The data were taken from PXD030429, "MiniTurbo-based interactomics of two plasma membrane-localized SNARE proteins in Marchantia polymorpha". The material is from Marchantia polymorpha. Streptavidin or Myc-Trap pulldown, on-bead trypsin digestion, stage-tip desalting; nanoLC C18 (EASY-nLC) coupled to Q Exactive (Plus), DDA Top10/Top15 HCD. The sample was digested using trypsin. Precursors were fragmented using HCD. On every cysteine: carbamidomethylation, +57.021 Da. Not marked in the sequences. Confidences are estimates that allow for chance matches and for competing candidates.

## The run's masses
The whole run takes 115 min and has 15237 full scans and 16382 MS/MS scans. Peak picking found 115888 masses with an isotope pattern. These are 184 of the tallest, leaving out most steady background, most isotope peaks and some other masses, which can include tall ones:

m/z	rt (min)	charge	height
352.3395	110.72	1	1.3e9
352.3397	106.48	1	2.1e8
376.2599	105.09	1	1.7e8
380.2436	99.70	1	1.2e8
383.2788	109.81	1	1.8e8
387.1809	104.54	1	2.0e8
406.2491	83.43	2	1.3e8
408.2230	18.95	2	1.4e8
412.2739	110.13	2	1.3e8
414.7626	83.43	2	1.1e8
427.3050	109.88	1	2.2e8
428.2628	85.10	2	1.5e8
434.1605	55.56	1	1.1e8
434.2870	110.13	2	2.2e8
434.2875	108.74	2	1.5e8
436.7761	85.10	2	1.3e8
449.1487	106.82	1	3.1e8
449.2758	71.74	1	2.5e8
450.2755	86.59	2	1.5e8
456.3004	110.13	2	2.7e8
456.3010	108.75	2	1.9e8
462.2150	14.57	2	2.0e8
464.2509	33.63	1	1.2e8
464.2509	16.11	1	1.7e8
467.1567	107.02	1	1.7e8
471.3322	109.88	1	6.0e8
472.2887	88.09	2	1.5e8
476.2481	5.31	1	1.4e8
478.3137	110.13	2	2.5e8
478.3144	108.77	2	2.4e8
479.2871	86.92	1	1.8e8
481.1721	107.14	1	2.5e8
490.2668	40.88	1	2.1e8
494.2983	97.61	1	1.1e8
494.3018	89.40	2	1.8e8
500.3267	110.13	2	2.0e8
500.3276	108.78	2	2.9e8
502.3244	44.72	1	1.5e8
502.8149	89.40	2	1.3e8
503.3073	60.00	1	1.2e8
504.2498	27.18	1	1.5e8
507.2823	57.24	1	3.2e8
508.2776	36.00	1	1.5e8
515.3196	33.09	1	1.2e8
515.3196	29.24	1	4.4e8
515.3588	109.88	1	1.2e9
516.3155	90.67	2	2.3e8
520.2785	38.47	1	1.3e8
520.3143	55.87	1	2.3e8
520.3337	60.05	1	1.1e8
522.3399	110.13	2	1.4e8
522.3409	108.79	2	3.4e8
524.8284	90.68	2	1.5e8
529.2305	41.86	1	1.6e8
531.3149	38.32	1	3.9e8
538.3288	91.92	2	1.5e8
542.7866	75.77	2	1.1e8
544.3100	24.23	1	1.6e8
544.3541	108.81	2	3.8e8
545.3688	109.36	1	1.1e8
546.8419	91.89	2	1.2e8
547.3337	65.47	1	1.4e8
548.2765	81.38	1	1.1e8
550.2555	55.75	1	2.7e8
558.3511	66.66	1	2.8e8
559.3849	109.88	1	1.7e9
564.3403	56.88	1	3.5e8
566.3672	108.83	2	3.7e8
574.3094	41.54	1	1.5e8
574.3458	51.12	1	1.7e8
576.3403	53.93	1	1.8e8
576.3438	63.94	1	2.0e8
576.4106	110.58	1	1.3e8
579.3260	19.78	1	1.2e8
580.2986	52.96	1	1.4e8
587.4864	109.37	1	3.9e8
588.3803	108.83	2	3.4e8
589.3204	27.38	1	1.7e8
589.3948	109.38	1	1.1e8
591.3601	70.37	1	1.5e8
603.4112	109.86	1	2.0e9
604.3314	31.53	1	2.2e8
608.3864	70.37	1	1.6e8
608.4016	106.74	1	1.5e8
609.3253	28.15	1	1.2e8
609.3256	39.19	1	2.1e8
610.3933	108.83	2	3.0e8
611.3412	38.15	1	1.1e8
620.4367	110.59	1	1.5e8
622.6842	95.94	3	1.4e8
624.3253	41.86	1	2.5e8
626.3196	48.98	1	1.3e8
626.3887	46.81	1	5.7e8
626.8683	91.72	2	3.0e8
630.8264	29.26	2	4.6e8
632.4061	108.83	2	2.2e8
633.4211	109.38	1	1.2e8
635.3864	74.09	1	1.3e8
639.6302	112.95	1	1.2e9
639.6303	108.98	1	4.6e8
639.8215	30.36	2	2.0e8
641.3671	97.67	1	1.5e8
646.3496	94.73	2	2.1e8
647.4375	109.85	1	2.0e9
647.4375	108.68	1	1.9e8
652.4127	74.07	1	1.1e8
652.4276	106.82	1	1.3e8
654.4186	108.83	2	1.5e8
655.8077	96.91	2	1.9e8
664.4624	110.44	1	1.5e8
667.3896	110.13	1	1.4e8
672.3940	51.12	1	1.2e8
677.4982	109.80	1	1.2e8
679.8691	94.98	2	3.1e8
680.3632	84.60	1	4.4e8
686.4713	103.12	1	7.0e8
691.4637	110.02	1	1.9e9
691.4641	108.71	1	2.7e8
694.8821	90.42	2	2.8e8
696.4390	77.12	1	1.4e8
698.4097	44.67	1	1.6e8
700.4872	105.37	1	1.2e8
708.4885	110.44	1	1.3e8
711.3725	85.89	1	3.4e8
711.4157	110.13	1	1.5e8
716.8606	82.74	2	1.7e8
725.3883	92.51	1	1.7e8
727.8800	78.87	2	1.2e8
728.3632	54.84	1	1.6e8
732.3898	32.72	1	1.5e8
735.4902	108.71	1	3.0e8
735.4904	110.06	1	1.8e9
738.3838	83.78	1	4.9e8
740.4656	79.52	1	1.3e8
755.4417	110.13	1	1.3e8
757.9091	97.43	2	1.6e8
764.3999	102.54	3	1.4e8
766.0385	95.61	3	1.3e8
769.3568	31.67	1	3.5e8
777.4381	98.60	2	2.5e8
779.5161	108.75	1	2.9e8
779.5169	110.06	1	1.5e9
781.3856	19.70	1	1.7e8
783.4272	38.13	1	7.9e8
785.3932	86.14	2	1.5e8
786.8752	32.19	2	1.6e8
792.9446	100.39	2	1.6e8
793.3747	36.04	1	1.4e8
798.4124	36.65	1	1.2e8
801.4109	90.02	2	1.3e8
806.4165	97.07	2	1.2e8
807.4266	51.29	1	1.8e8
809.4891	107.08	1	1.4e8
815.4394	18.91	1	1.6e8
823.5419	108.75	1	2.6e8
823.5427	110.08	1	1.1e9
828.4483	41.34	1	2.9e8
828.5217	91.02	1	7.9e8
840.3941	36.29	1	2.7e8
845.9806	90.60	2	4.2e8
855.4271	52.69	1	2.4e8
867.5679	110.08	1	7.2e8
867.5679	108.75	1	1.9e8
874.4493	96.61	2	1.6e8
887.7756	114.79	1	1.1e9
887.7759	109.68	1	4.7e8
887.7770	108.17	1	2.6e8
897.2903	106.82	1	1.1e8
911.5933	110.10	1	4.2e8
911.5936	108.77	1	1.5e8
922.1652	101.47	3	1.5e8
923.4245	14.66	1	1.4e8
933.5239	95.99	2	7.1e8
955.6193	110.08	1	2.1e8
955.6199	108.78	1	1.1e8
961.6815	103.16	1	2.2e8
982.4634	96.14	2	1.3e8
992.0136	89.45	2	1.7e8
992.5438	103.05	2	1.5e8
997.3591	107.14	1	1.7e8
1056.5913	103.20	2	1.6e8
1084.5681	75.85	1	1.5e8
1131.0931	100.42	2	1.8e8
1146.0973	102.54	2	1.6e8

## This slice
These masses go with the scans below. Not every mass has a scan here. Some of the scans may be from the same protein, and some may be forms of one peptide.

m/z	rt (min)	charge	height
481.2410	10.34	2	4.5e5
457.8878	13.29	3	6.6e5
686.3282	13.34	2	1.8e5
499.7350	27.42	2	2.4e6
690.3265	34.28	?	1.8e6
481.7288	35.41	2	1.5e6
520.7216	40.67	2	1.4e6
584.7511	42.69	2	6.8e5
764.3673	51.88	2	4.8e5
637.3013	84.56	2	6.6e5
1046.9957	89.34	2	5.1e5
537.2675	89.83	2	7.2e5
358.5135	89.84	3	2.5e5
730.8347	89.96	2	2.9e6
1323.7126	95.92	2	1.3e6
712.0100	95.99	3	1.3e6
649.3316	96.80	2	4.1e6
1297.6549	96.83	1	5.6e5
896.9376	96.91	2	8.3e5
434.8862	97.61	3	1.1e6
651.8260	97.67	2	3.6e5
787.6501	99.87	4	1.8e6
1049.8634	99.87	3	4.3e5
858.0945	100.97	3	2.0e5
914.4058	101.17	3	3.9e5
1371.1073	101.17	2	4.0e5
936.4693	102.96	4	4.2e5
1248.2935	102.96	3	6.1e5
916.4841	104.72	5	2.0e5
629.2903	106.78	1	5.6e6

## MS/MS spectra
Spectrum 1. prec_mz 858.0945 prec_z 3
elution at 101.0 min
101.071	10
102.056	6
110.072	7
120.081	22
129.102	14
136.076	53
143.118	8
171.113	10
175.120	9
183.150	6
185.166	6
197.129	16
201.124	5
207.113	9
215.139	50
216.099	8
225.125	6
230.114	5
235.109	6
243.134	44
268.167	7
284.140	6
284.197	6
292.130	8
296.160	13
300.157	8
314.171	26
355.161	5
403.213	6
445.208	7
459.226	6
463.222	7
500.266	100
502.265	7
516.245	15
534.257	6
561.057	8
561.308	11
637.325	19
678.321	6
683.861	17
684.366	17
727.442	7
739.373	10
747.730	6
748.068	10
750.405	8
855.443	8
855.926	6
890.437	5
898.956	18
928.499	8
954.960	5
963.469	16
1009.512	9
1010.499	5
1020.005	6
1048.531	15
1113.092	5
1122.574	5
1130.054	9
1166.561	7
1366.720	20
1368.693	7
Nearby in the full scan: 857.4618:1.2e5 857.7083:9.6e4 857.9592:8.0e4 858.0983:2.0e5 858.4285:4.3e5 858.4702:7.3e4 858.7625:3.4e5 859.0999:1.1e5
Rank 1: ELAYGLESSQQPFLCVLHPPMR (99%)
From: Glycosyltransferase (AXG93_3104s1150, A0A176WR83)
Peak labels:
500.266 → y4
136.076 → Imm-Y
215.139 → a2
243.134 → b2
314.171 → b3
120.081 → Imm-F
1366.720 → y11
637.325 → y5
898.956 → y15++
684.366 → y11++ 13C
683.861 → y11++
963.469 → y16++
1048.531 → y18++
516.245 → b5-H2O
296.160 → b3-H2O
101.071 → Imm-Q
739.373 → y12-NH3++
171.113 → internal-GL
207.113 → internal-AY-CO
175.120 → y1
1130.054 → y19++
1009.512 → y8
855.443 → y14++
143.118 → internal-GL-CO
292.130 → internal-AYG
750.405 → y6
216.099 → internal-SQ
300.157 → internal-GLE
110.072 → Imm-H
463.222 → internal-YGLE
225.125 → b2-H2O
534.257 → b5
102.056 → a1
1020.005 → y17++
235.109 → internal-AY
403.213 → y3
459.226 → b4-H2O
1122.574 → y9
954.960 → y16-NH3++
890.437 → y15-NH3++

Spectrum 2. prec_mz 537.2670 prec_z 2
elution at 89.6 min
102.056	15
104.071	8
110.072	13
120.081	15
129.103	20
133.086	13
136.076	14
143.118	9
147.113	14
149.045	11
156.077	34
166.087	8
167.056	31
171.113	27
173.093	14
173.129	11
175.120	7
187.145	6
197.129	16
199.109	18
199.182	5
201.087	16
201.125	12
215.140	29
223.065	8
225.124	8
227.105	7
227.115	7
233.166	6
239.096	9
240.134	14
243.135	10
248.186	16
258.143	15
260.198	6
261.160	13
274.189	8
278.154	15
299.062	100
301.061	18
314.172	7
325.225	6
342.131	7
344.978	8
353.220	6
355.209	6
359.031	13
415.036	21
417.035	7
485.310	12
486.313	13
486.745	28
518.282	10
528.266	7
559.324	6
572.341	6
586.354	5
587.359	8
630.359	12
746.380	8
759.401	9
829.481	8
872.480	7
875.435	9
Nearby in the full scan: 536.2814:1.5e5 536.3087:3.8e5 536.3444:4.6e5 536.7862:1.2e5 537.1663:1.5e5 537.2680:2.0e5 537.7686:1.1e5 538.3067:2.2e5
Rank 1: TPEDIYKAH (99%)
From: 26S proteasome non-ATPase regulatory subunit 2 homolog (AXG93_1513s1070, A0A176WAY2)
Peak labels:
156.077 → y1
486.745 → y8++
171.113 → a2
199.109 → b2
102.056 → Imm-E
136.076 → Imm-Y
110.072 → Imm-H
518.282 → y4
875.435 → y7
746.380 → y6
342.131 → internal-PED
227.115 → y2
528.266 → precursor-H2O++
355.209 → y3

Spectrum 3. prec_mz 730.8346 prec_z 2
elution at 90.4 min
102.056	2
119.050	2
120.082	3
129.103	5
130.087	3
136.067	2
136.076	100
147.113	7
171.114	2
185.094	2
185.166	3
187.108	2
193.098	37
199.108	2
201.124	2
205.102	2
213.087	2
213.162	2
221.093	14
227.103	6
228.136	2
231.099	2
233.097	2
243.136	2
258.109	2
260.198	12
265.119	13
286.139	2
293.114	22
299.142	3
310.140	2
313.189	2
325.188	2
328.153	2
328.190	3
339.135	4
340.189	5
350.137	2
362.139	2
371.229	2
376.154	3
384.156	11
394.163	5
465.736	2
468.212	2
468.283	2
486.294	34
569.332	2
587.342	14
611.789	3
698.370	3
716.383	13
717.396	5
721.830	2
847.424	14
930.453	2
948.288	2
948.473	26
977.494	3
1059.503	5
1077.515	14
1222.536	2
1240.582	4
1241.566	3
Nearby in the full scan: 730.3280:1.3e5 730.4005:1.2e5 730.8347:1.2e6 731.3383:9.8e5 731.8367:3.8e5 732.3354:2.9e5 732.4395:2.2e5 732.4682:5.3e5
Rank 1: GYYETMETPELK (99%)
From: 26S proteasome non-ATPase regulatory subunit 2 homolog (AXG93_1513s1070, A0A176WAY2)
Peak labels:
136.076 → Imm-Y
193.098 → a2
486.294 → y4
948.473 → y8
293.114 → internal-YE
221.093 → b2
847.424 → y7
587.342 → y5
1077.515 → y9
265.119 → internal-YE-CO
716.383 → y6
260.198 → y2
384.156 → b3
147.113 → y1
227.103 → internal-PE
129.103 → y1-H2O
1059.503 → y9-H2O
340.189 → internal-PEL
394.163 → internal-YET
1240.582 → y10
130.087 → y1-NH3
698.370 → y6-H2O
611.789 → y10-H2O++
376.154 → internal-YET-H2O
233.097 → internal-TM
468.283 → y4-H2O
102.056 → Imm-E
721.830 → precursor-H2O++
231.099 → internal-ET
205.102 → internal-TM-CO
362.139 → internal-ETM
213.087 → internal-ET-H2O
199.108 → internal-TP
328.153 → internal-ETP
569.332 → y5-H2O
310.140 → internal-ETP-H2O
171.114 → internal-TP-CO
371.229 → y3-H2O
243.136 → internal-EL
465.736 → y8-H2O++

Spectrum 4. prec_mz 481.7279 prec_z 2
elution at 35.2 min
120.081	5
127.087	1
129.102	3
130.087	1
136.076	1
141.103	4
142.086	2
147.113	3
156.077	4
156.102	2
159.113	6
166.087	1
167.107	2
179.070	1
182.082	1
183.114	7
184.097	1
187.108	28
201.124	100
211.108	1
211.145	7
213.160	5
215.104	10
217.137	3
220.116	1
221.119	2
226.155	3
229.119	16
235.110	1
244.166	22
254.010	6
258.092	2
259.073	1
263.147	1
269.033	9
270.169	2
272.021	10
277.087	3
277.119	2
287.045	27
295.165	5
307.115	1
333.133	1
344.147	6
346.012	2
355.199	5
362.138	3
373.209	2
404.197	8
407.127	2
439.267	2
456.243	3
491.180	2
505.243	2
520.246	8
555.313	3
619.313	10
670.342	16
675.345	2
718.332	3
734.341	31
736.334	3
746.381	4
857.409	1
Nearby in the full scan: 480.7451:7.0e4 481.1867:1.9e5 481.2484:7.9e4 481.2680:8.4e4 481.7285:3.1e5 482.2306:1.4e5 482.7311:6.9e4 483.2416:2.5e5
Rank 1: DLDVM(ox)EPK (99%)
From: 26S proteasome non-ATPase regulatory subunit 2 homolog (AXG93_1513s1070, A0A176WAY2)
Peak labels:
201.124 → a2
734.341 → y6
187.108 → internal-DV-CO
244.166 → y2
670.342 → y6-CH4SO
229.119 → b2
619.313 → y5
215.104 → internal-DV
520.246 → y4
344.147 → b3
355.199 → y3-H2O
226.155 → y2-H2O
147.113 → y1
277.087 → internal-M(ox)E
555.313 → y5-CH4SO
362.138 → internal-DVM(ox)
129.102 → y1-H2O
456.243 → y4-CH4SO
373.209 → y3
491.180 → internal-DVM(ox)E
130.087 → y1-NH3
211.108 → b2-H2O
259.073 → internal-M(ox)E-H2O

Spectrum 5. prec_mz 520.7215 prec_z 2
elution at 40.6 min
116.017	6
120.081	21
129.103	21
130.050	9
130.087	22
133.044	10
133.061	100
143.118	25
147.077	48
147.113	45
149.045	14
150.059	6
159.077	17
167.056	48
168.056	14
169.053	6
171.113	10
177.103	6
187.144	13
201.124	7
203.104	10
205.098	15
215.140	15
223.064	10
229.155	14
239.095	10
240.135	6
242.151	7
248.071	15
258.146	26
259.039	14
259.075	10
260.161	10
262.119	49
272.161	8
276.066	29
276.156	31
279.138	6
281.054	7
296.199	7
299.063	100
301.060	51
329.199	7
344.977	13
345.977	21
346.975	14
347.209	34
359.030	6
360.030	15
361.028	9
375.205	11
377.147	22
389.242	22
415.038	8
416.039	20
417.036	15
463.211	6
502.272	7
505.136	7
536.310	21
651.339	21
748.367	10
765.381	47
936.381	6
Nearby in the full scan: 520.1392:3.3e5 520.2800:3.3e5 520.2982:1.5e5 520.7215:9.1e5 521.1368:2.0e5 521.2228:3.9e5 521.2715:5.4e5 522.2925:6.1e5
Rank 1: DCNDFLEK (99%)
From: 26S proteasome non-ATPase regulatory subunit 2 homolog (AXG93_1513s1070, A0A176WAY2)
Peak labels:
765.381 → y6
147.113 → y1
276.156 → y2
276.066 → b2
258.146 → y2-H2O
130.087 → y1-NH3
389.242 → y3
377.147 → internal-NDF
536.310 → y4
651.339 → y5
120.081 → Imm-F
129.103 → y1-H2O
248.071 → a2
133.044 → Imm-C(cam)
505.136 → b4
463.211 → y7++

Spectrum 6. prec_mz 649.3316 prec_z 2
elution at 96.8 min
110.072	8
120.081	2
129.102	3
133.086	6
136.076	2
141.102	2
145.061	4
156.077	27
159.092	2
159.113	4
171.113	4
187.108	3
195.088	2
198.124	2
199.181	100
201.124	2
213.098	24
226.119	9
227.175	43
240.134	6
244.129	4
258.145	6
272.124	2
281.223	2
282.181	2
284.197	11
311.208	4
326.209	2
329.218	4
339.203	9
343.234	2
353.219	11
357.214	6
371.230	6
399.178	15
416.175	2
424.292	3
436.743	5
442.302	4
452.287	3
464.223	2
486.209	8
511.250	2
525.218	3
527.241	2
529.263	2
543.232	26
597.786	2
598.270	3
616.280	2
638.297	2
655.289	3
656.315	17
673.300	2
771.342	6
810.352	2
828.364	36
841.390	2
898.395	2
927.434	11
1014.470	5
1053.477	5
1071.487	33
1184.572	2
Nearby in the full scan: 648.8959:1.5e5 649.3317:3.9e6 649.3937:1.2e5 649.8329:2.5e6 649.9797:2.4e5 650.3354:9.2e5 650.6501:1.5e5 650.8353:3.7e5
Rank 1: LLGSVGDIGSWGH (99%)
From: 26S proteasome non-ATPase regulatory subunit 2 homolog (AXG93_1513s1070, A0A176WAY2)
Peak labels:
199.181 → a2
227.175 → b2
828.364 → y8
1071.487 → y11
156.077 → y1
543.232 → y5
213.098 → y2
656.315 → y6
399.178 → y3
284.197 → b3
927.434 → y9
353.219 → b4-H2O
226.119 → internal-GSV-H2O
110.072 → Imm-H
486.209 → y4
240.134 → internal-LGS-H2O
371.230 → b4
258.145 → internal-LGS
357.214 → internal-LGSV
771.342 → y7
1014.470 → y10
1053.477 → y11-H2O
159.113 → internal-SV-CO
171.113 → internal-LG
145.061 → internal-GS
244.129 → internal-GSV
187.108 → internal-SV
452.287 → b5-H2O
525.218 → y5-H2O
343.234 → a4
195.088 → y2-H2O
810.352 → y8-H2O
159.092 → Imm-W
1184.572 → y12
527.241 → y11-H2O++
272.124 → internal-VGD
464.223 → y9++

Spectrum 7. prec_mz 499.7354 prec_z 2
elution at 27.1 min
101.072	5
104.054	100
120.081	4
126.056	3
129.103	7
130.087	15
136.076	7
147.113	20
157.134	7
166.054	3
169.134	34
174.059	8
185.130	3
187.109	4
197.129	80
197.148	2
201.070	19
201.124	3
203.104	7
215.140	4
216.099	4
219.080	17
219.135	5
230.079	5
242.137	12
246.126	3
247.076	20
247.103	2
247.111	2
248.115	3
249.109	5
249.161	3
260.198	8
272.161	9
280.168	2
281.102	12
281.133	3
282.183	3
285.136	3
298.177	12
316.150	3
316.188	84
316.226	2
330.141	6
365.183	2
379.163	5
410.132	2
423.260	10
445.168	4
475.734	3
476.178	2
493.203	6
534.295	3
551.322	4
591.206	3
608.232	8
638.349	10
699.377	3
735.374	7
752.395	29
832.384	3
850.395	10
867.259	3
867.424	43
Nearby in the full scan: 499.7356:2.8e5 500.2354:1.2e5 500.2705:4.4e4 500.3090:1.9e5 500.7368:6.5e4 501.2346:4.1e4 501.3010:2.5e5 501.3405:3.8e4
Rank 1: MDNSQYIK (99%)
From: 26S proteasome non-ATPase regulatory subunit 2 homolog (AXG93_1513s1070, A0A176WAY2)
Peak labels:
104.054 → Imm-M
867.424 → y7
752.395 → y6
147.113 → y1
247.076 → b2
219.080 → a2
130.087 → y1-NH3
850.395 → y7-NH3
423.260 → y3
638.349 → y5
260.198 → y2
735.374 → y6-NH3
129.103 → y1-H2O
136.076 → Imm-Y
493.203 → internal-NSQY
330.141 → internal-NSQ
379.163 → internal-SQY
101.072 → Imm-Q
230.079 → internal-DN
551.322 → y4
216.099 → internal-SQ
445.168 → internal-DNSQ
534.295 → y4-NH3

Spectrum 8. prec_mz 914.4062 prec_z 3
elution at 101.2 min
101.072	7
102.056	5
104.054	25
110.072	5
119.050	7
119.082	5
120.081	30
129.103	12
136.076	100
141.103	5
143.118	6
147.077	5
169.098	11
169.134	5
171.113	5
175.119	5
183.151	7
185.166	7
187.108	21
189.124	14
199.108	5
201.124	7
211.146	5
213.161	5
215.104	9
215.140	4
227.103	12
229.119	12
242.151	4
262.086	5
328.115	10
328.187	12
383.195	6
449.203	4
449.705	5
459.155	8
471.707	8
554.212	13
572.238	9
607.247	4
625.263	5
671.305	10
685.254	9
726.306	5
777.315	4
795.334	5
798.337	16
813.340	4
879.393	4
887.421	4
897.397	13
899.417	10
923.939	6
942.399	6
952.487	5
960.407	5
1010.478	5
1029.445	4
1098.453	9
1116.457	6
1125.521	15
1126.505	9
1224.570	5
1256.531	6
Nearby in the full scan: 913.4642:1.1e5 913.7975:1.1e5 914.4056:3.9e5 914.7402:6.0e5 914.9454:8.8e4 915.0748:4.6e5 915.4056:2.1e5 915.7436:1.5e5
Rank 1: TCSYLTSFSSYMPEPDDMLVLDVA (90%)
From: 26S proteasome non-ATPase regulatory subunit 2 homolog (AXG93_1513s1070, A0A176WAY2)
Peak labels:
136.076 → Imm-Y
120.081 → Imm-F
104.054 → Imm-M
189.124 → y2
328.187 → internal-VLD
328.115 → internal-PDD
671.305 → internal-PDDMLV
572.238 → internal-PDDML
459.155 → internal-PDDM
1116.457 → b10-H2O
942.399 → b8-H2O
726.306 → b6
795.334 → b7-H2O
171.113 → y2-H2O
625.263 → b5
262.086 → b2
102.056 → Imm-E
960.407 → b8
813.340 → b7
607.247 → b5-H2O
1029.445 → b9-H2O

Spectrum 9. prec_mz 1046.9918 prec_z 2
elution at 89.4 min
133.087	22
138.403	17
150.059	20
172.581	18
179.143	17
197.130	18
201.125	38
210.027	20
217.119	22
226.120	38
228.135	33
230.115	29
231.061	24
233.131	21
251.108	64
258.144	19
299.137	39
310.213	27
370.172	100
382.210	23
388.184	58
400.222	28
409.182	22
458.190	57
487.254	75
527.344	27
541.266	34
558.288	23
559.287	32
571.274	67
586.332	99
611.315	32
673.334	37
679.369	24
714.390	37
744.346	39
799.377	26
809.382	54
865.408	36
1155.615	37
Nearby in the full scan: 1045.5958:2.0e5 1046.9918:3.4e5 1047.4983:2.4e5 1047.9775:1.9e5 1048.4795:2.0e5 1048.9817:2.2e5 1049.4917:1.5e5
Rank 1: SASAAVAADPETVNPQSFVTM (90%)
From: CYRIA/CYRIB Rac1 binding domain-containing protein (Mp_5g00460, A0AAF6BDG3)
Peak labels:
370.172 → b5-H2O
487.254 → b6
251.108 → y2
388.184 → b5
809.382 → y7
299.137 → b4-H2O
744.346 → b9
541.266 → internal-PETVN
611.315 → b8-H2O
559.287 → internal-PQSFV
230.115 → internal-ASA
558.288 → b7
150.059 → y1

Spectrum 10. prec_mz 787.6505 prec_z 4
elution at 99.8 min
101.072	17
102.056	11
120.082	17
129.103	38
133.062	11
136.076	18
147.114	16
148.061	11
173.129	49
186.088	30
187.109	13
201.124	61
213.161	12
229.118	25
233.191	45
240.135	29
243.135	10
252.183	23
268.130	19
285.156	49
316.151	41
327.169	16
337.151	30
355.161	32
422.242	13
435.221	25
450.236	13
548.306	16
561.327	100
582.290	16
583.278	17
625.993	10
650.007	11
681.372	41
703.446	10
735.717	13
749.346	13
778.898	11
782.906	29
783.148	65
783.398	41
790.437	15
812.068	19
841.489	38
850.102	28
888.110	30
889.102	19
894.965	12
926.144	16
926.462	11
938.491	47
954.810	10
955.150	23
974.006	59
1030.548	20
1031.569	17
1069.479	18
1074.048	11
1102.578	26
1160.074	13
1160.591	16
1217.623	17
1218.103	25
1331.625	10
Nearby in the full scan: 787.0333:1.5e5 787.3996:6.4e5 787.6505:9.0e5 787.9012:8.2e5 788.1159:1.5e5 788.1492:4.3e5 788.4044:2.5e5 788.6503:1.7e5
Rank 1: QGVSLDLDDGSLASEDQKEKLQEIISNSK at M+1 (99%)
From: 26S proteasome non-ATPase regulatory subunit 2 homolog (AXG93_1513s1070, A0A176WAY2)
Peak labels:
783.148 → precursor-NH3++++
201.124 → internal-SL
974.006 → y17++
285.156 → b3
173.129 → internal-SL-CO
938.491 → y16++
316.151 → internal-SLD
783.398 → precursor-NH3++++ 13C
129.103 → y1-H2O
355.161 → b4-NH3
888.110 → y24+++
186.088 → b2
782.906 → precursor-H2O++++
1102.578 → y20++
435.221 → y4
229.118 → internal-LD
955.150 → y26+++ 13C
1030.548 → y18++
268.130 → b3-NH3
812.068 → y22+++
1069.479 → b11-H2O
101.072 → a1
583.278 → b6-NH3
1217.623 → y22++
1031.569 → y9
582.290 → b6-H2O
548.306 → y5
147.114 → y1
790.437 → y7
187.109 → internal-VS
1160.074 → y21++
894.965 → y15++
102.056 → Imm-E
1074.048 → y19++
954.810 → y26+++
625.993 → y16+++
243.135 → internal-EI

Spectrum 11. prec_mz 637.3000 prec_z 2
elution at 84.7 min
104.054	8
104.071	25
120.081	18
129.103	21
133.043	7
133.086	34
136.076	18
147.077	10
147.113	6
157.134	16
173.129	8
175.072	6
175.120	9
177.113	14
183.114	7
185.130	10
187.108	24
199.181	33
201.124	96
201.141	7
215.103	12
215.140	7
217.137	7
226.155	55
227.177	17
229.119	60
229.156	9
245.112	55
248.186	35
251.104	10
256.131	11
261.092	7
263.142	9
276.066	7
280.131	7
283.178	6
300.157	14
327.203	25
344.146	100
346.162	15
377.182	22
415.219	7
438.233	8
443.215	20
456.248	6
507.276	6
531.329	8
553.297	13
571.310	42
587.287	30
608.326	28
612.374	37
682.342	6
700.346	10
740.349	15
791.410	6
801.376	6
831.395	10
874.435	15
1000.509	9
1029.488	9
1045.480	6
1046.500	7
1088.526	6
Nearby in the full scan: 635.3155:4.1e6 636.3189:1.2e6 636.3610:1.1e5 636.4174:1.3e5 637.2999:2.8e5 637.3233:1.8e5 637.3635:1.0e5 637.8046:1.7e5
Compared with scan 4, the neutral mass is about 311.14 Da heavier. Shared peaks include that scan's b2 and b3. Moved by the same mass: scan 4's y4 to 831.395 (y7 here), y6 to 1045.480 (y9 here).
Rank 1: DLDVMEPKTPE (90%)
From: 26S proteasome non-ATPase regulatory subunit 2 homolog (AXG93_1513s1070, A0A176WAY2)
Peak labels:
344.146 → b3
201.124 → a2
229.119 → b2
245.112 → y2
571.310 → y5
327.203 → internal-PKT
443.215 → b4
346.162 → y3
553.297 → y5-H2O
700.346 → y6
831.395 → y7
1029.488 → b9
104.054 → Imm-M
415.219 → a4
682.342 → y6-H2O
456.248 → y4-H2O
1045.480 → y9

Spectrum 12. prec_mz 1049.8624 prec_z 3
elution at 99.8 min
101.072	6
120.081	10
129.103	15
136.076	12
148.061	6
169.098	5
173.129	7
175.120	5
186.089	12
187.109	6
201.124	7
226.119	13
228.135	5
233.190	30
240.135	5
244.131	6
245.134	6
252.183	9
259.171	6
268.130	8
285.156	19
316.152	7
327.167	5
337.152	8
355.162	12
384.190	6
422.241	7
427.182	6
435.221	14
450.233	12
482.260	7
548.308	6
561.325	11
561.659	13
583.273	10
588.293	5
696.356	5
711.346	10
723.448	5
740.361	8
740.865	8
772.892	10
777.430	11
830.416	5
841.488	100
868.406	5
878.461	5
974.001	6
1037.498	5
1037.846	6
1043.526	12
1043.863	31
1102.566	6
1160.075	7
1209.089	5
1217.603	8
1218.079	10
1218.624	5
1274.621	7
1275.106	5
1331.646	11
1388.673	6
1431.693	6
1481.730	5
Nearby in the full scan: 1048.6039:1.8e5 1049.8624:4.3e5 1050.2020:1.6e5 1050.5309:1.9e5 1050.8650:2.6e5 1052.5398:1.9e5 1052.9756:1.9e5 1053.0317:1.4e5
Rank 1: QGVSLDLDDGSLASEDQKEKLQEIISNSK at M+1 (90%)
From: 26S proteasome non-ATPase regulatory subunit 2 homolog (AXG93_1513s1070, A0A176WAY2)
Peak labels:
1043.863 → precursor-NH3+++
285.156 → b3
129.103 → y1-H2O
435.221 → y4
226.119 → internal-GVS-H2O
355.162 → b4-NH3
186.089 → b2
1043.526 → precursor-H2O+++
1331.646 → y24++
583.273 → b6-NH3
1217.603 → y22++
268.130 → b3-NH3
1160.075 → y21++
316.152 → internal-SLD
974.001 → y17++
101.072 → a1
1102.566 → y20++
244.131 → internal-GVS
1431.693 → y26++
548.308 → y5
696.356 → b7-NH3
1209.089 → y22-NH3++

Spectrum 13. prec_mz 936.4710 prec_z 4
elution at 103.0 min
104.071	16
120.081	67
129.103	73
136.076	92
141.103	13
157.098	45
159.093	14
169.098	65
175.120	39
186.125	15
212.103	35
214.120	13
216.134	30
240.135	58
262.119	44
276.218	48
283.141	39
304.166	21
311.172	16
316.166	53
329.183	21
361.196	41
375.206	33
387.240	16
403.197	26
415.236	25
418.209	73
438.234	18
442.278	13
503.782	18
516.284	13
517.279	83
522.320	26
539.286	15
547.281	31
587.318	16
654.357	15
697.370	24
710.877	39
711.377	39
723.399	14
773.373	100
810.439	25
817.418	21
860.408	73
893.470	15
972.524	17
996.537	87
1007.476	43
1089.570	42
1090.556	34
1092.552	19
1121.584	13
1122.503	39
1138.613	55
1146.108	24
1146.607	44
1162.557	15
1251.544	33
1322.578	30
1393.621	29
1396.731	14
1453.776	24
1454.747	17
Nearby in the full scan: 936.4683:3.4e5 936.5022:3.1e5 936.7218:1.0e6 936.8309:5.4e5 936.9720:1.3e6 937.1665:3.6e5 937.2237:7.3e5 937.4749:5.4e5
Rank 1: (ac)-ASKPPISSTLNPNAPAFVPAAYLAAEDFSPEWWR (90%)
From: Uncharacterized protein (AXG93_1200s1820, A0A176WJC5)
Peak labels:
773.373 → y5
136.076 → Imm-Y
860.408 → y6
120.081 → Imm-F
240.135 → internal-APA
1138.613 → b11
316.166 → internal-PAF
1007.476 → y7
361.196 → y2
175.120 → y1
283.141 → internal-PNA
1122.503 → y8
710.877 → b14++
711.377 → b14++ 13C
1251.544 → y9
547.281 → y3
1322.578 → y10
1393.621 → y11
403.197 → internal-PAAY
810.439 → b8
415.236 → internal-PAFV
329.183 → b3
503.782 → b10-H2O++
311.172 → b3-H2O
587.318 → internal-PAAYLA
893.470 → b9-H2O
723.399 → b7
159.093 → Imm-W
1121.584 → b11-NH3
516.284 → internal-PAAYL

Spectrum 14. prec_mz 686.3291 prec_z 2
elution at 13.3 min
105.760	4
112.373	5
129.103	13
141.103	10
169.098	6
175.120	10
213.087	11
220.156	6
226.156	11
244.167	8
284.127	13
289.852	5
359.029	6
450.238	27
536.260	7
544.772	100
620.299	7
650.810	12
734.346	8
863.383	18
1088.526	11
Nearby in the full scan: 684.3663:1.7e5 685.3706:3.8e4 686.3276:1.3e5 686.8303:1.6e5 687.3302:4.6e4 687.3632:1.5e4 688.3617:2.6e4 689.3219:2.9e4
Rank 1: APDPKENGSSVDR (99%)
From: 26S proteasome non-ATPase regulatory subunit 2 homolog (AXG93_1513s1070, A0A176WAY2)
Peak labels:
544.772 → y10++
863.383 → y8
284.127 → b3
650.810 → y12++
226.156 → internal-PK
213.087 → internal-PD
1088.526 → y10
175.120 → y1
141.103 → a2
734.346 → y7
536.260 → y10-NH3++
620.299 → y6
169.098 → b2

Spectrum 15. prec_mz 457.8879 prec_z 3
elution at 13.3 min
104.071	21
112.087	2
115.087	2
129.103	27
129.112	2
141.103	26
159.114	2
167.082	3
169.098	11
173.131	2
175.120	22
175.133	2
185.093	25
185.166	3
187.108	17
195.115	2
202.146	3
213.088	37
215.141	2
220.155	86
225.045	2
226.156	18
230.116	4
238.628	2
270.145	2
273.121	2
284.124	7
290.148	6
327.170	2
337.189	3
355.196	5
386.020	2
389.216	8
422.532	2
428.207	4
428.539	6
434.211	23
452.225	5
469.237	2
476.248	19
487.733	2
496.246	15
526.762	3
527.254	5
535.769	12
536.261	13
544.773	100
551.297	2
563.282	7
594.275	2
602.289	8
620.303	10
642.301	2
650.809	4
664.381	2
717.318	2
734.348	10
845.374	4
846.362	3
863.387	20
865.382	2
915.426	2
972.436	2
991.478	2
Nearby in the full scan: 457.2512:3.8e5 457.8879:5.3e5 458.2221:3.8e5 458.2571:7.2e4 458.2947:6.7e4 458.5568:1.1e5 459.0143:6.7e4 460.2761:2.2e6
The same neutral mass as scan 14, at another charge and at about the same time. Recurring here: scan 14's b2, b3, y1, y6, y7, y8, y10++ and y12++.
Rank 1: APDPKENGSSVDR (99%)
From: 26S proteasome non-ATPase regulatory subunit 2 homolog (AXG93_1513s1070, A0A176WAY2)
Peak labels:
544.773 → y10++
213.088 → internal-PD
141.103 → a2
185.093 → internal-PD-CO
434.211 → y12+++
175.120 → y1
863.387 → y8
476.248 → y4
226.156 → internal-PK
187.108 → internal-SV
496.246 → y9++
536.261 → y10-NH3++
535.769 → y10-H2O++
169.098 → b2
734.348 → y7
620.303 → y6
602.289 → y11++
389.216 → y3
284.124 → b3
563.282 → y5
290.148 → y2
355.196 → internal-PKE
845.374 → y8-H2O
230.116 → y4-NH3++
650.809 → y12++
846.362 → y8-NH3
337.189 → internal-PKE-H2O
717.318 → y7-NH3
642.301 → y12-NH3++
487.733 → y9-NH3++
238.628 → y4++
112.087 → Imm-R-NH3
273.121 → y2-NH3
991.478 → y9
159.114 → internal-SV-CO
195.115 → y3++

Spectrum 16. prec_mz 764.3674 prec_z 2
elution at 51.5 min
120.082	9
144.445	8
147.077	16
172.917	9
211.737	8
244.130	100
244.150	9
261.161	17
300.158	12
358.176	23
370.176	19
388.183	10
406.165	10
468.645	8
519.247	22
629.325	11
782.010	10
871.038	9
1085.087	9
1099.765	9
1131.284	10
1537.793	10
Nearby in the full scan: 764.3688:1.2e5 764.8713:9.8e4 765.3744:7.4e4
Rank 1: SASAAVAADPETVNPQ (90%)
From: CYRIA/CYRIB Rac1 binding domain-containing protein (Mp_5g00460, A0AAF6BDG3)
Peak labels:
244.130 → y2
358.176 → y3
370.176 → b5-H2O
147.077 → y1
629.325 → b8
388.183 → b5

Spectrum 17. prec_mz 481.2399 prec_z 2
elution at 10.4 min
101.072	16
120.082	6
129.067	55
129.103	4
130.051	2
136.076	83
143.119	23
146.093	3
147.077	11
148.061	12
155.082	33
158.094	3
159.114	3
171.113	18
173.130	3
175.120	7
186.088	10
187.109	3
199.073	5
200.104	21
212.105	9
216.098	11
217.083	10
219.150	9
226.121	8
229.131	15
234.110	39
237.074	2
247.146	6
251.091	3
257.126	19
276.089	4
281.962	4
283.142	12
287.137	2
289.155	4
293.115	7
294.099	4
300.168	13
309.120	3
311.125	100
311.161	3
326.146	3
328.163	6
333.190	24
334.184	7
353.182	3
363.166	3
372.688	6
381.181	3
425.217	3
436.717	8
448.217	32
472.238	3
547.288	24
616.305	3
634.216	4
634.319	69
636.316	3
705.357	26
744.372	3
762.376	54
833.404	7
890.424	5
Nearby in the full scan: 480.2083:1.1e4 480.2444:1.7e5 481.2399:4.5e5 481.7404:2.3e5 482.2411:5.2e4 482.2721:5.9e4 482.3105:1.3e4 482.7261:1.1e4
Rank 1: AGAGASVDSAR (99%)
From: 26S proteasome non-ATPase regulatory subunit 2 homolog (AXG93_1513s1070, A0A176WAY2)
Peak labels:
634.319 → y6
129.067 → b2
762.376 → y8
448.217 → y4
705.357 → y7
333.190 → y3
547.288 → y5
200.104 → b3
257.126 → b4
101.072 → a2
229.131 → y2-NH3
300.168 → a5
216.098 → internal-GAS
186.088 → internal-GAG
436.717 → y10-H2O++
175.120 → y1
328.163 → b5
372.688 → y8-H2O++
158.094 → y1-NH3
472.238 → precursor-H2O++
616.305 → y6-H2O
159.114 → internal-SV-CO
187.109 → internal-SV
744.372 → y8-H2O
353.182 → y7++
287.137 → internal-AGAS

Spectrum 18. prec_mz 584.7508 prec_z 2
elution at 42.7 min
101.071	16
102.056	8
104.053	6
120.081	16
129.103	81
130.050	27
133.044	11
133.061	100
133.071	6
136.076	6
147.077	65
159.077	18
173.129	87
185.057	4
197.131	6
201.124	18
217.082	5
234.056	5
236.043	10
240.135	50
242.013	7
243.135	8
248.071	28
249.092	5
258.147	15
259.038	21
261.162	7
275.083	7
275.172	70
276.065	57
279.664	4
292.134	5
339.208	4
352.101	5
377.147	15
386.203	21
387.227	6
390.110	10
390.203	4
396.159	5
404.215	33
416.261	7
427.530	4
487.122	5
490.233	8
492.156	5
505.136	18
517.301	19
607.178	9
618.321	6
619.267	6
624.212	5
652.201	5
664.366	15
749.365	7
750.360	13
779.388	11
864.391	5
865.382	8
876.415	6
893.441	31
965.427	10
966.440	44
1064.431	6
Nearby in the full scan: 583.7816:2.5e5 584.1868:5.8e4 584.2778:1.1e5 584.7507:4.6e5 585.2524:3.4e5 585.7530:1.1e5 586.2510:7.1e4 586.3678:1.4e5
Relative to scan 5, this peptide measures about 128.06 Da heavier. Shared peaks include scan 5's b2 and b4. Shifted by that mass: scan 5's y1 to 275.172 (y2 here), y2 to 404.215 (y3 here), y3 to 517.301 (y4 here), y4 to 664.366 (y5 here), y5 to 779.388 (y6 here).
Rank 1: DCNDFLEKQ (99%)
From: 26S proteasome non-ATPase regulatory subunit 2 homolog (AXG93_1513s1070, A0A176WAY2)
Peak labels:
275.172 → y2
147.077 → y1
276.065 → b2
404.215 → y3
893.441 → y7
248.071 → a2
130.050 → y1-NH3
386.203 → y3-H2O
517.301 → y4
505.136 → b4
120.081 → Imm-F
101.071 → Imm-Q
377.147 → internal-NDF
664.366 → y5
258.147 → y2-NH3
779.388 → y6
133.044 → Imm-C(cam)
390.110 → b3
490.233 → internal-NDFL
243.135 → internal-LE
102.056 → Imm-E
275.083 → internal-CN
261.162 → internal-FL
876.415 → y7-NH3
652.201 → b5
487.122 → b4-H2O
624.212 → a5
390.203 → y6++

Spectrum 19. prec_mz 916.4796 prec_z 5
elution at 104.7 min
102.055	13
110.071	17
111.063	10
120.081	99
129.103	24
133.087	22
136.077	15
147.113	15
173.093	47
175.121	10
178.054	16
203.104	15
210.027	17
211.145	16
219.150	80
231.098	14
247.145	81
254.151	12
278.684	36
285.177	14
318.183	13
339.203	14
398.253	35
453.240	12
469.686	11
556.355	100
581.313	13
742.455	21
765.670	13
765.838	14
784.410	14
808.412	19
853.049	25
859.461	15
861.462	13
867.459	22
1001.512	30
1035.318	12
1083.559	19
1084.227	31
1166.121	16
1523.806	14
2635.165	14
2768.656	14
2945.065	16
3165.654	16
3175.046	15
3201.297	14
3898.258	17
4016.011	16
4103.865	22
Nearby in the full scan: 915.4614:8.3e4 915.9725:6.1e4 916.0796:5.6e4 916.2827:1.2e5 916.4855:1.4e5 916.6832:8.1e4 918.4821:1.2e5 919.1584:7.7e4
Rank 1: FVAPIQQTEDIFEEILKSELEGEFRPTCIVSDLSVPGVRK at M+2 (55%)
From: Glycosyltransferase (AXG93_3104s1150, A0A176WR83), if the peptide is right
Peak labels:
556.355 → y5
120.081 → Imm-F
247.145 → b2
219.150 → y6+++
278.684 → y5++
1001.512 → b17++
129.103 → y1-H2O
867.459 → b8-H2O
742.455 → y7
211.145 → internal-PI
1166.121 → b20++
203.104 → internal-TE-CO
147.113 → y1
231.098 → internal-TE
339.203 → internal-PIQ
102.055 → Imm-E
318.183 → b3
254.151 → internal-VPG

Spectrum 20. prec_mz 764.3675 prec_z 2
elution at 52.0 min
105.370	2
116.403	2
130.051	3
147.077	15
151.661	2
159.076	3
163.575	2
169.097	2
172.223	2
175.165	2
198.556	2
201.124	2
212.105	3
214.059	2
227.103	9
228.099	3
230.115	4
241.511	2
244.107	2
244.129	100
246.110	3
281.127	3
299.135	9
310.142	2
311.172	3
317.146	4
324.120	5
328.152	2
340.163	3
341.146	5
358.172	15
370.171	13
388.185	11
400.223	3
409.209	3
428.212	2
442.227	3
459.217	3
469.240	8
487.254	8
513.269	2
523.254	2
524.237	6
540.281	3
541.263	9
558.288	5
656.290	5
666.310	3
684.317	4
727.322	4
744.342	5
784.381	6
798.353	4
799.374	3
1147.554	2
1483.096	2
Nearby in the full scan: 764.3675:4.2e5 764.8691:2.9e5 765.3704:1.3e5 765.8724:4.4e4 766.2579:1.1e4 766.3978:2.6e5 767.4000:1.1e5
The same precursor as scan 16. Recurring here: that scan's b5, y1, y2 and y3.
Rank 1: SASAAVAADPETVNPQ (98%)
From: CYRIA/CYRIB Rac1 binding domain-containing protein (Mp_5g00460, A0AAF6BDG3)
Peak labels:
244.129 → y2
147.077 → y1
358.172 → y3
370.171 → b5-H2O
388.185 → b5
541.263 → y5-NH3
227.103 → y2-NH3
299.135 → b4-H2O
487.254 → b6
469.240 → b6-H2O
784.381 → y7
558.288 → b7
341.146 → y3-NH3
744.342 → b9
230.115 → internal-ASA
317.146 → b4
540.281 → b7-H2O
246.110 → b3
311.172 → internal-VNP
159.076 → b2
228.099 → b3-H2O
130.051 → y1-NH3
340.163 → y3-H2O
212.105 → internal-NP
310.142 → internal-PET-H2O
201.124 → internal-TV
328.152 → internal-PET

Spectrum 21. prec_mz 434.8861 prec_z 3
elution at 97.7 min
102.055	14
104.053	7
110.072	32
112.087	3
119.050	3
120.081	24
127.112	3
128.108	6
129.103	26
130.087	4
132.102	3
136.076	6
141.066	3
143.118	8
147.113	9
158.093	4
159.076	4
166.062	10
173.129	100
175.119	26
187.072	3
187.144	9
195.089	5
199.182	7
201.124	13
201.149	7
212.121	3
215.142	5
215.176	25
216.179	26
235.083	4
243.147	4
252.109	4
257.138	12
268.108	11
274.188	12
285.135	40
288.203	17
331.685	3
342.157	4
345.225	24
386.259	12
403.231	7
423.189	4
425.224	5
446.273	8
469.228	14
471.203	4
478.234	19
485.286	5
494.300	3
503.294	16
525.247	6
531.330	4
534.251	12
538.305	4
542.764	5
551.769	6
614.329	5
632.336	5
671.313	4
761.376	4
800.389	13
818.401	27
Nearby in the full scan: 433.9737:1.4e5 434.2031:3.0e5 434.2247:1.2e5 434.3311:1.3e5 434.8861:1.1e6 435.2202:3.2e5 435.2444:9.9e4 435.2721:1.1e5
Rank 1: SLFHGEEGTAVR (99%)
From: Glycosyltransferase (AXG93_3104s1150, A0A176WR83)
Peak labels:
173.129 → a2
285.135 → internal-FH
110.072 → Imm-H
818.401 → y8
175.119 → y1
345.225 → y3
120.081 → Imm-F
478.234 → y9++
503.294 → y5
469.228 → y9-H2O++
102.055 → Imm-E
201.124 → b2
800.389 → y8-H2O
257.138 → internal-FH-CO
274.188 → y2
446.273 → y4
551.769 → y10++
632.336 → y6
195.089 → internal-HG
542.764 → y10-H2O++
485.286 → y5-H2O
614.329 → y6-H2O
159.076 → internal-GT
342.157 → internal-FHG
158.093 → y1-NH3
671.313 → b6
471.203 → internal-FHGE
243.147 → y5-H2O++
761.376 → y7
187.072 → internal-GE
141.066 → internal-GT-H2O
112.087 → Imm-R-NH3

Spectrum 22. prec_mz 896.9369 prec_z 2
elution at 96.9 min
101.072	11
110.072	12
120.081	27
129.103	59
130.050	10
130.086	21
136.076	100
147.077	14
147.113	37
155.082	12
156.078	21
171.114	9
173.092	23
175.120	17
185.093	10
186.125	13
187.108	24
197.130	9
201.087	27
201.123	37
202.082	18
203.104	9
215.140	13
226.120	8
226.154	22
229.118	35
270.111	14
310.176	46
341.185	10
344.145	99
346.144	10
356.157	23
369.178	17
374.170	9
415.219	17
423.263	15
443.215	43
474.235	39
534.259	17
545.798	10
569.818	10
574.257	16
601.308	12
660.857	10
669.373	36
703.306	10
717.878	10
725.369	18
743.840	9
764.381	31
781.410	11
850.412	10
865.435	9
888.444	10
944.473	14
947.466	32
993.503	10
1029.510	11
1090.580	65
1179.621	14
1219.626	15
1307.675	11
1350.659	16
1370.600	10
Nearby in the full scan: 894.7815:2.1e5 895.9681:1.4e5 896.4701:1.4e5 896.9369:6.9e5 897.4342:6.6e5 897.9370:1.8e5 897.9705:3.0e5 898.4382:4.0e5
Relative to scan 11, this peptide measures about 519.27 Da heavier. Shared peaks include scan 11's b2, b3, b4 and b9. Shifted by that mass: scan 11's y2 to 764.381 (y6 here), y3 to 865.435 (y7 here), y5 to 1090.580 (y9 here), y6 to 1219.626 (y10 here), y7 to 1350.659 (y11 here).
Rank 1: DLDVMEPKTPEDIYK (99%)
From: 26S proteasome non-ATPase regulatory subunit 2 homolog (AXG93_1513s1070, A0A176WAY2)
Peak labels:
136.076 → Imm-Y
344.145 → b3
1090.580 → y9
129.103 → y1-H2O
310.176 → y2
443.215 → b4
201.123 → a2
147.113 → y1
229.118 → b2
764.381 → y6
226.154 → internal-PK
130.086 → y1-NH3
725.369 → y12++
415.219 → a4
1350.659 → y11
574.257 → b5
1219.626 → y10
423.263 → y3
601.308 → y10-H2O++
1029.510 → b9
703.306 → b6
346.144 → internal-DVM
545.798 → y9++
1370.600 → b12
865.435 → y7

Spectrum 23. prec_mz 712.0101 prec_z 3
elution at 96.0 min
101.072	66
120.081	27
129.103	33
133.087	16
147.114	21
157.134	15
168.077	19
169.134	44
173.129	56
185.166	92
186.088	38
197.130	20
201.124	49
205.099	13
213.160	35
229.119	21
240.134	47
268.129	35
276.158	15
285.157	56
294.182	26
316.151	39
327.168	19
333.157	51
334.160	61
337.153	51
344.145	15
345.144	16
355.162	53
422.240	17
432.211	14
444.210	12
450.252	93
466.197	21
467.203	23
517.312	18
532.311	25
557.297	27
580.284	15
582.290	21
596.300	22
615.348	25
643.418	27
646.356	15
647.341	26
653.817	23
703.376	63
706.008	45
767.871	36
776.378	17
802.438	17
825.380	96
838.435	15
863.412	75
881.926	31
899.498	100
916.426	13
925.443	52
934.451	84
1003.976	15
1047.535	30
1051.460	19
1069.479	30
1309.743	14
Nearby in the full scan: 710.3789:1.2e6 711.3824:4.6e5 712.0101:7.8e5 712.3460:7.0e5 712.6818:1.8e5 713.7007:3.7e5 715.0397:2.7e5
Rank 1: QGVSLDLDDGSLASEDQKEK (99%)
From: 26S proteasome non-ATPase regulatory subunit 2 homolog (AXG93_1513s1070, A0A176WAY2)
Peak labels:
825.380 → y15++
934.451 → y8
863.412 → y7
101.072 → a1
285.157 → b3
173.129 → internal-SL-CO
355.162 → b4-NH3
925.443 → y17++
201.124 → internal-SL
706.008 → precursor-H2O+++
316.151 → internal-SLD
186.088 → b2
767.871 → y14++
268.129 → b3-NH3
129.103 → y1-H2O
881.926 → y16++
1069.479 → b11-H2O
1047.535 → y9
647.341 → y5
532.311 → y4
653.817 → y12++
596.300 → y11++
147.114 → y1
229.119 → internal-LD
582.290 → b6-H2O
168.077 → b2-H2O
776.378 → y6
276.158 → y2
344.145 → internal-DLD
432.211 → y7++

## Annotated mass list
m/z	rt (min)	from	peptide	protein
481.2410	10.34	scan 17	AGAGASVDSAR	26S proteasome non-ATPase regulatory subunit 2 homolog (A0A176WAY2)
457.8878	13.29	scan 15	APDPKENGSSVDR	26S proteasome non-ATPase regulatory subunit 2 homolog (A0A176WAY2)
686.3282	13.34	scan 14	APDPKENGSSVDR	26S proteasome non-ATPase regulatory subunit 2 homolog (A0A176WAY2)
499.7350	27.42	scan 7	MDNSQYIK	26S proteasome non-ATPase regulatory subunit 2 homolog (A0A176WAY2)
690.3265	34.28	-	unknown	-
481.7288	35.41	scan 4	DLDVM(ox)EPK	26S proteasome non-ATPase regulatory subunit 2 homolog (A0A176WAY2)
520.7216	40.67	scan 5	DCNDFLEK	26S proteasome non-ATPase regulatory subunit 2 homolog (A0A176WAY2)
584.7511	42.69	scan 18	DCNDFLEKQ	26S proteasome non-ATPase regulatory subunit 2 homolog (A0A176WAY2)
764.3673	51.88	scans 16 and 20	SASAAVAADPETVNPQ	CYRIA/CYRIB Rac1 binding domain-containing protein (A0AAF6BDG3)
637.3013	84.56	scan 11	DLDVMEPKTPE	26S proteasome non-ATPase regulatory subunit 2 homolog (A0A176WAY2)
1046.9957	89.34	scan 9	SASAAVAADPETVNPQSFVTM	CYRIA/CYRIB Rac1 binding domain-containing protein (A0AAF6BDG3)
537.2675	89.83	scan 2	TPEDIYKAH	26S proteasome non-ATPase regulatory subunit 2 homolog (A0A176WAY2)
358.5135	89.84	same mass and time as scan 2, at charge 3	TPEDIYKAH	26S proteasome non-ATPase regulatory subunit 2 homolog (A0A176WAY2)
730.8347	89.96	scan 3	GYYETMETPELK	26S proteasome non-ATPase regulatory subunit 2 homolog (A0A176WAY2)
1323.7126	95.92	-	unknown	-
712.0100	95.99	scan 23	QGVSLDLDDGSLASEDQKEK	26S proteasome non-ATPase regulatory subunit 2 homolog (A0A176WAY2)
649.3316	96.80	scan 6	LLGSVGDIGSWGH	26S proteasome non-ATPase regulatory subunit 2 homolog (A0A176WAY2)
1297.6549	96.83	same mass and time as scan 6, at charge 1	LLGSVGDIGSWGH	26S proteasome non-ATPase regulatory subunit 2 homolog (A0A176WAY2)
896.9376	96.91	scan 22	DLDVMEPKTPEDIYK	26S proteasome non-ATPase regulatory subunit 2 homolog (A0A176WAY2)
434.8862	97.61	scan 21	SLFHGEEGTAVR	Glycosyltransferase (A0A176WR83)
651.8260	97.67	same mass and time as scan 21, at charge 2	SLFHGEEGTAVR	Glycosyltransferase (A0A176WR83)
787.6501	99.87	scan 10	QGVSLDLDDGSLASEDQKEKLQEIISNSK at M+1	26S proteasome non-ATPase regulatory subunit 2 homolog (A0A176WAY2)
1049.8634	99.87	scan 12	QGVSLDLDDGSLASEDQKEKLQEIISNSK at M+1	26S proteasome non-ATPase regulatory subunit 2 homolog (A0A176WAY2)
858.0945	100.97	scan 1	ELAYGLESSQQPFLCVLHPPMR	Glycosyltransferase (A0A176WR83)
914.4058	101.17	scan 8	TCSYLTSFSSYMPEPDDMLVLDVA	26S proteasome non-ATPase regulatory subunit 2 homolog (A0A176WAY2)
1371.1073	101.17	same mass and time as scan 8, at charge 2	TCSYLTSFSSYMPEPDDMLVLDVA	26S proteasome non-ATPase regulatory subunit 2 homolog (A0A176WAY2)
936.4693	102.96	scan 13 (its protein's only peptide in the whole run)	(ac)-ASKPPISSTLNPNAPAFVPAAYLAAEDFSPEWWR	Uncharacterized protein (A0A176WJC5) (rests on one peptide)
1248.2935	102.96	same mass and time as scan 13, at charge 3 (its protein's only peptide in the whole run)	(ac)-ASKPPISSTLNPNAPAFVPAAYLAAEDFSPEWWR	Uncharacterized protein (A0A176WJC5) (rests on one peptide)
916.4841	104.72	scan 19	FVAPIQQTEDIFEEILKSELEGEFRPTCIVSDLSVPGVRK at M+2 (uncertain)	Glycosyltransferase (A0A176WR83), if the peptide is right
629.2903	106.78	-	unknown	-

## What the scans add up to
- Scans 1 and 21: 2 peptides of Glycosyltransferase (AXG93_3104s1150, A0A176WR83). These scans cover residues 412-433 and 546-557 of its 599 residues. Scan 19 may belong here too.
- Scans 2, 3, 4, 5, 6, 7, 8, 10, 11, 12, 14, 15, 17, 18, 22 and 23: 14 peptides of 26S proteasome non-ATPase regulatory subunit 2 homolog (AXG93_1513s1070, A0A176WAY2). These scans cover residues 2-14, 109-120, 147-159, 231-254, 274-281, 286-294, 303-331, 342-358 and 364-374 of its 1009 residues.
- Scans 9, 16 and 20: 2 peptides of CYRIA/CYRIB Rac1 binding domain-containing protein (Mp_5g00460, A0AAF6BDG3). These scans cover residues 1017-1037 of its 1241 residues.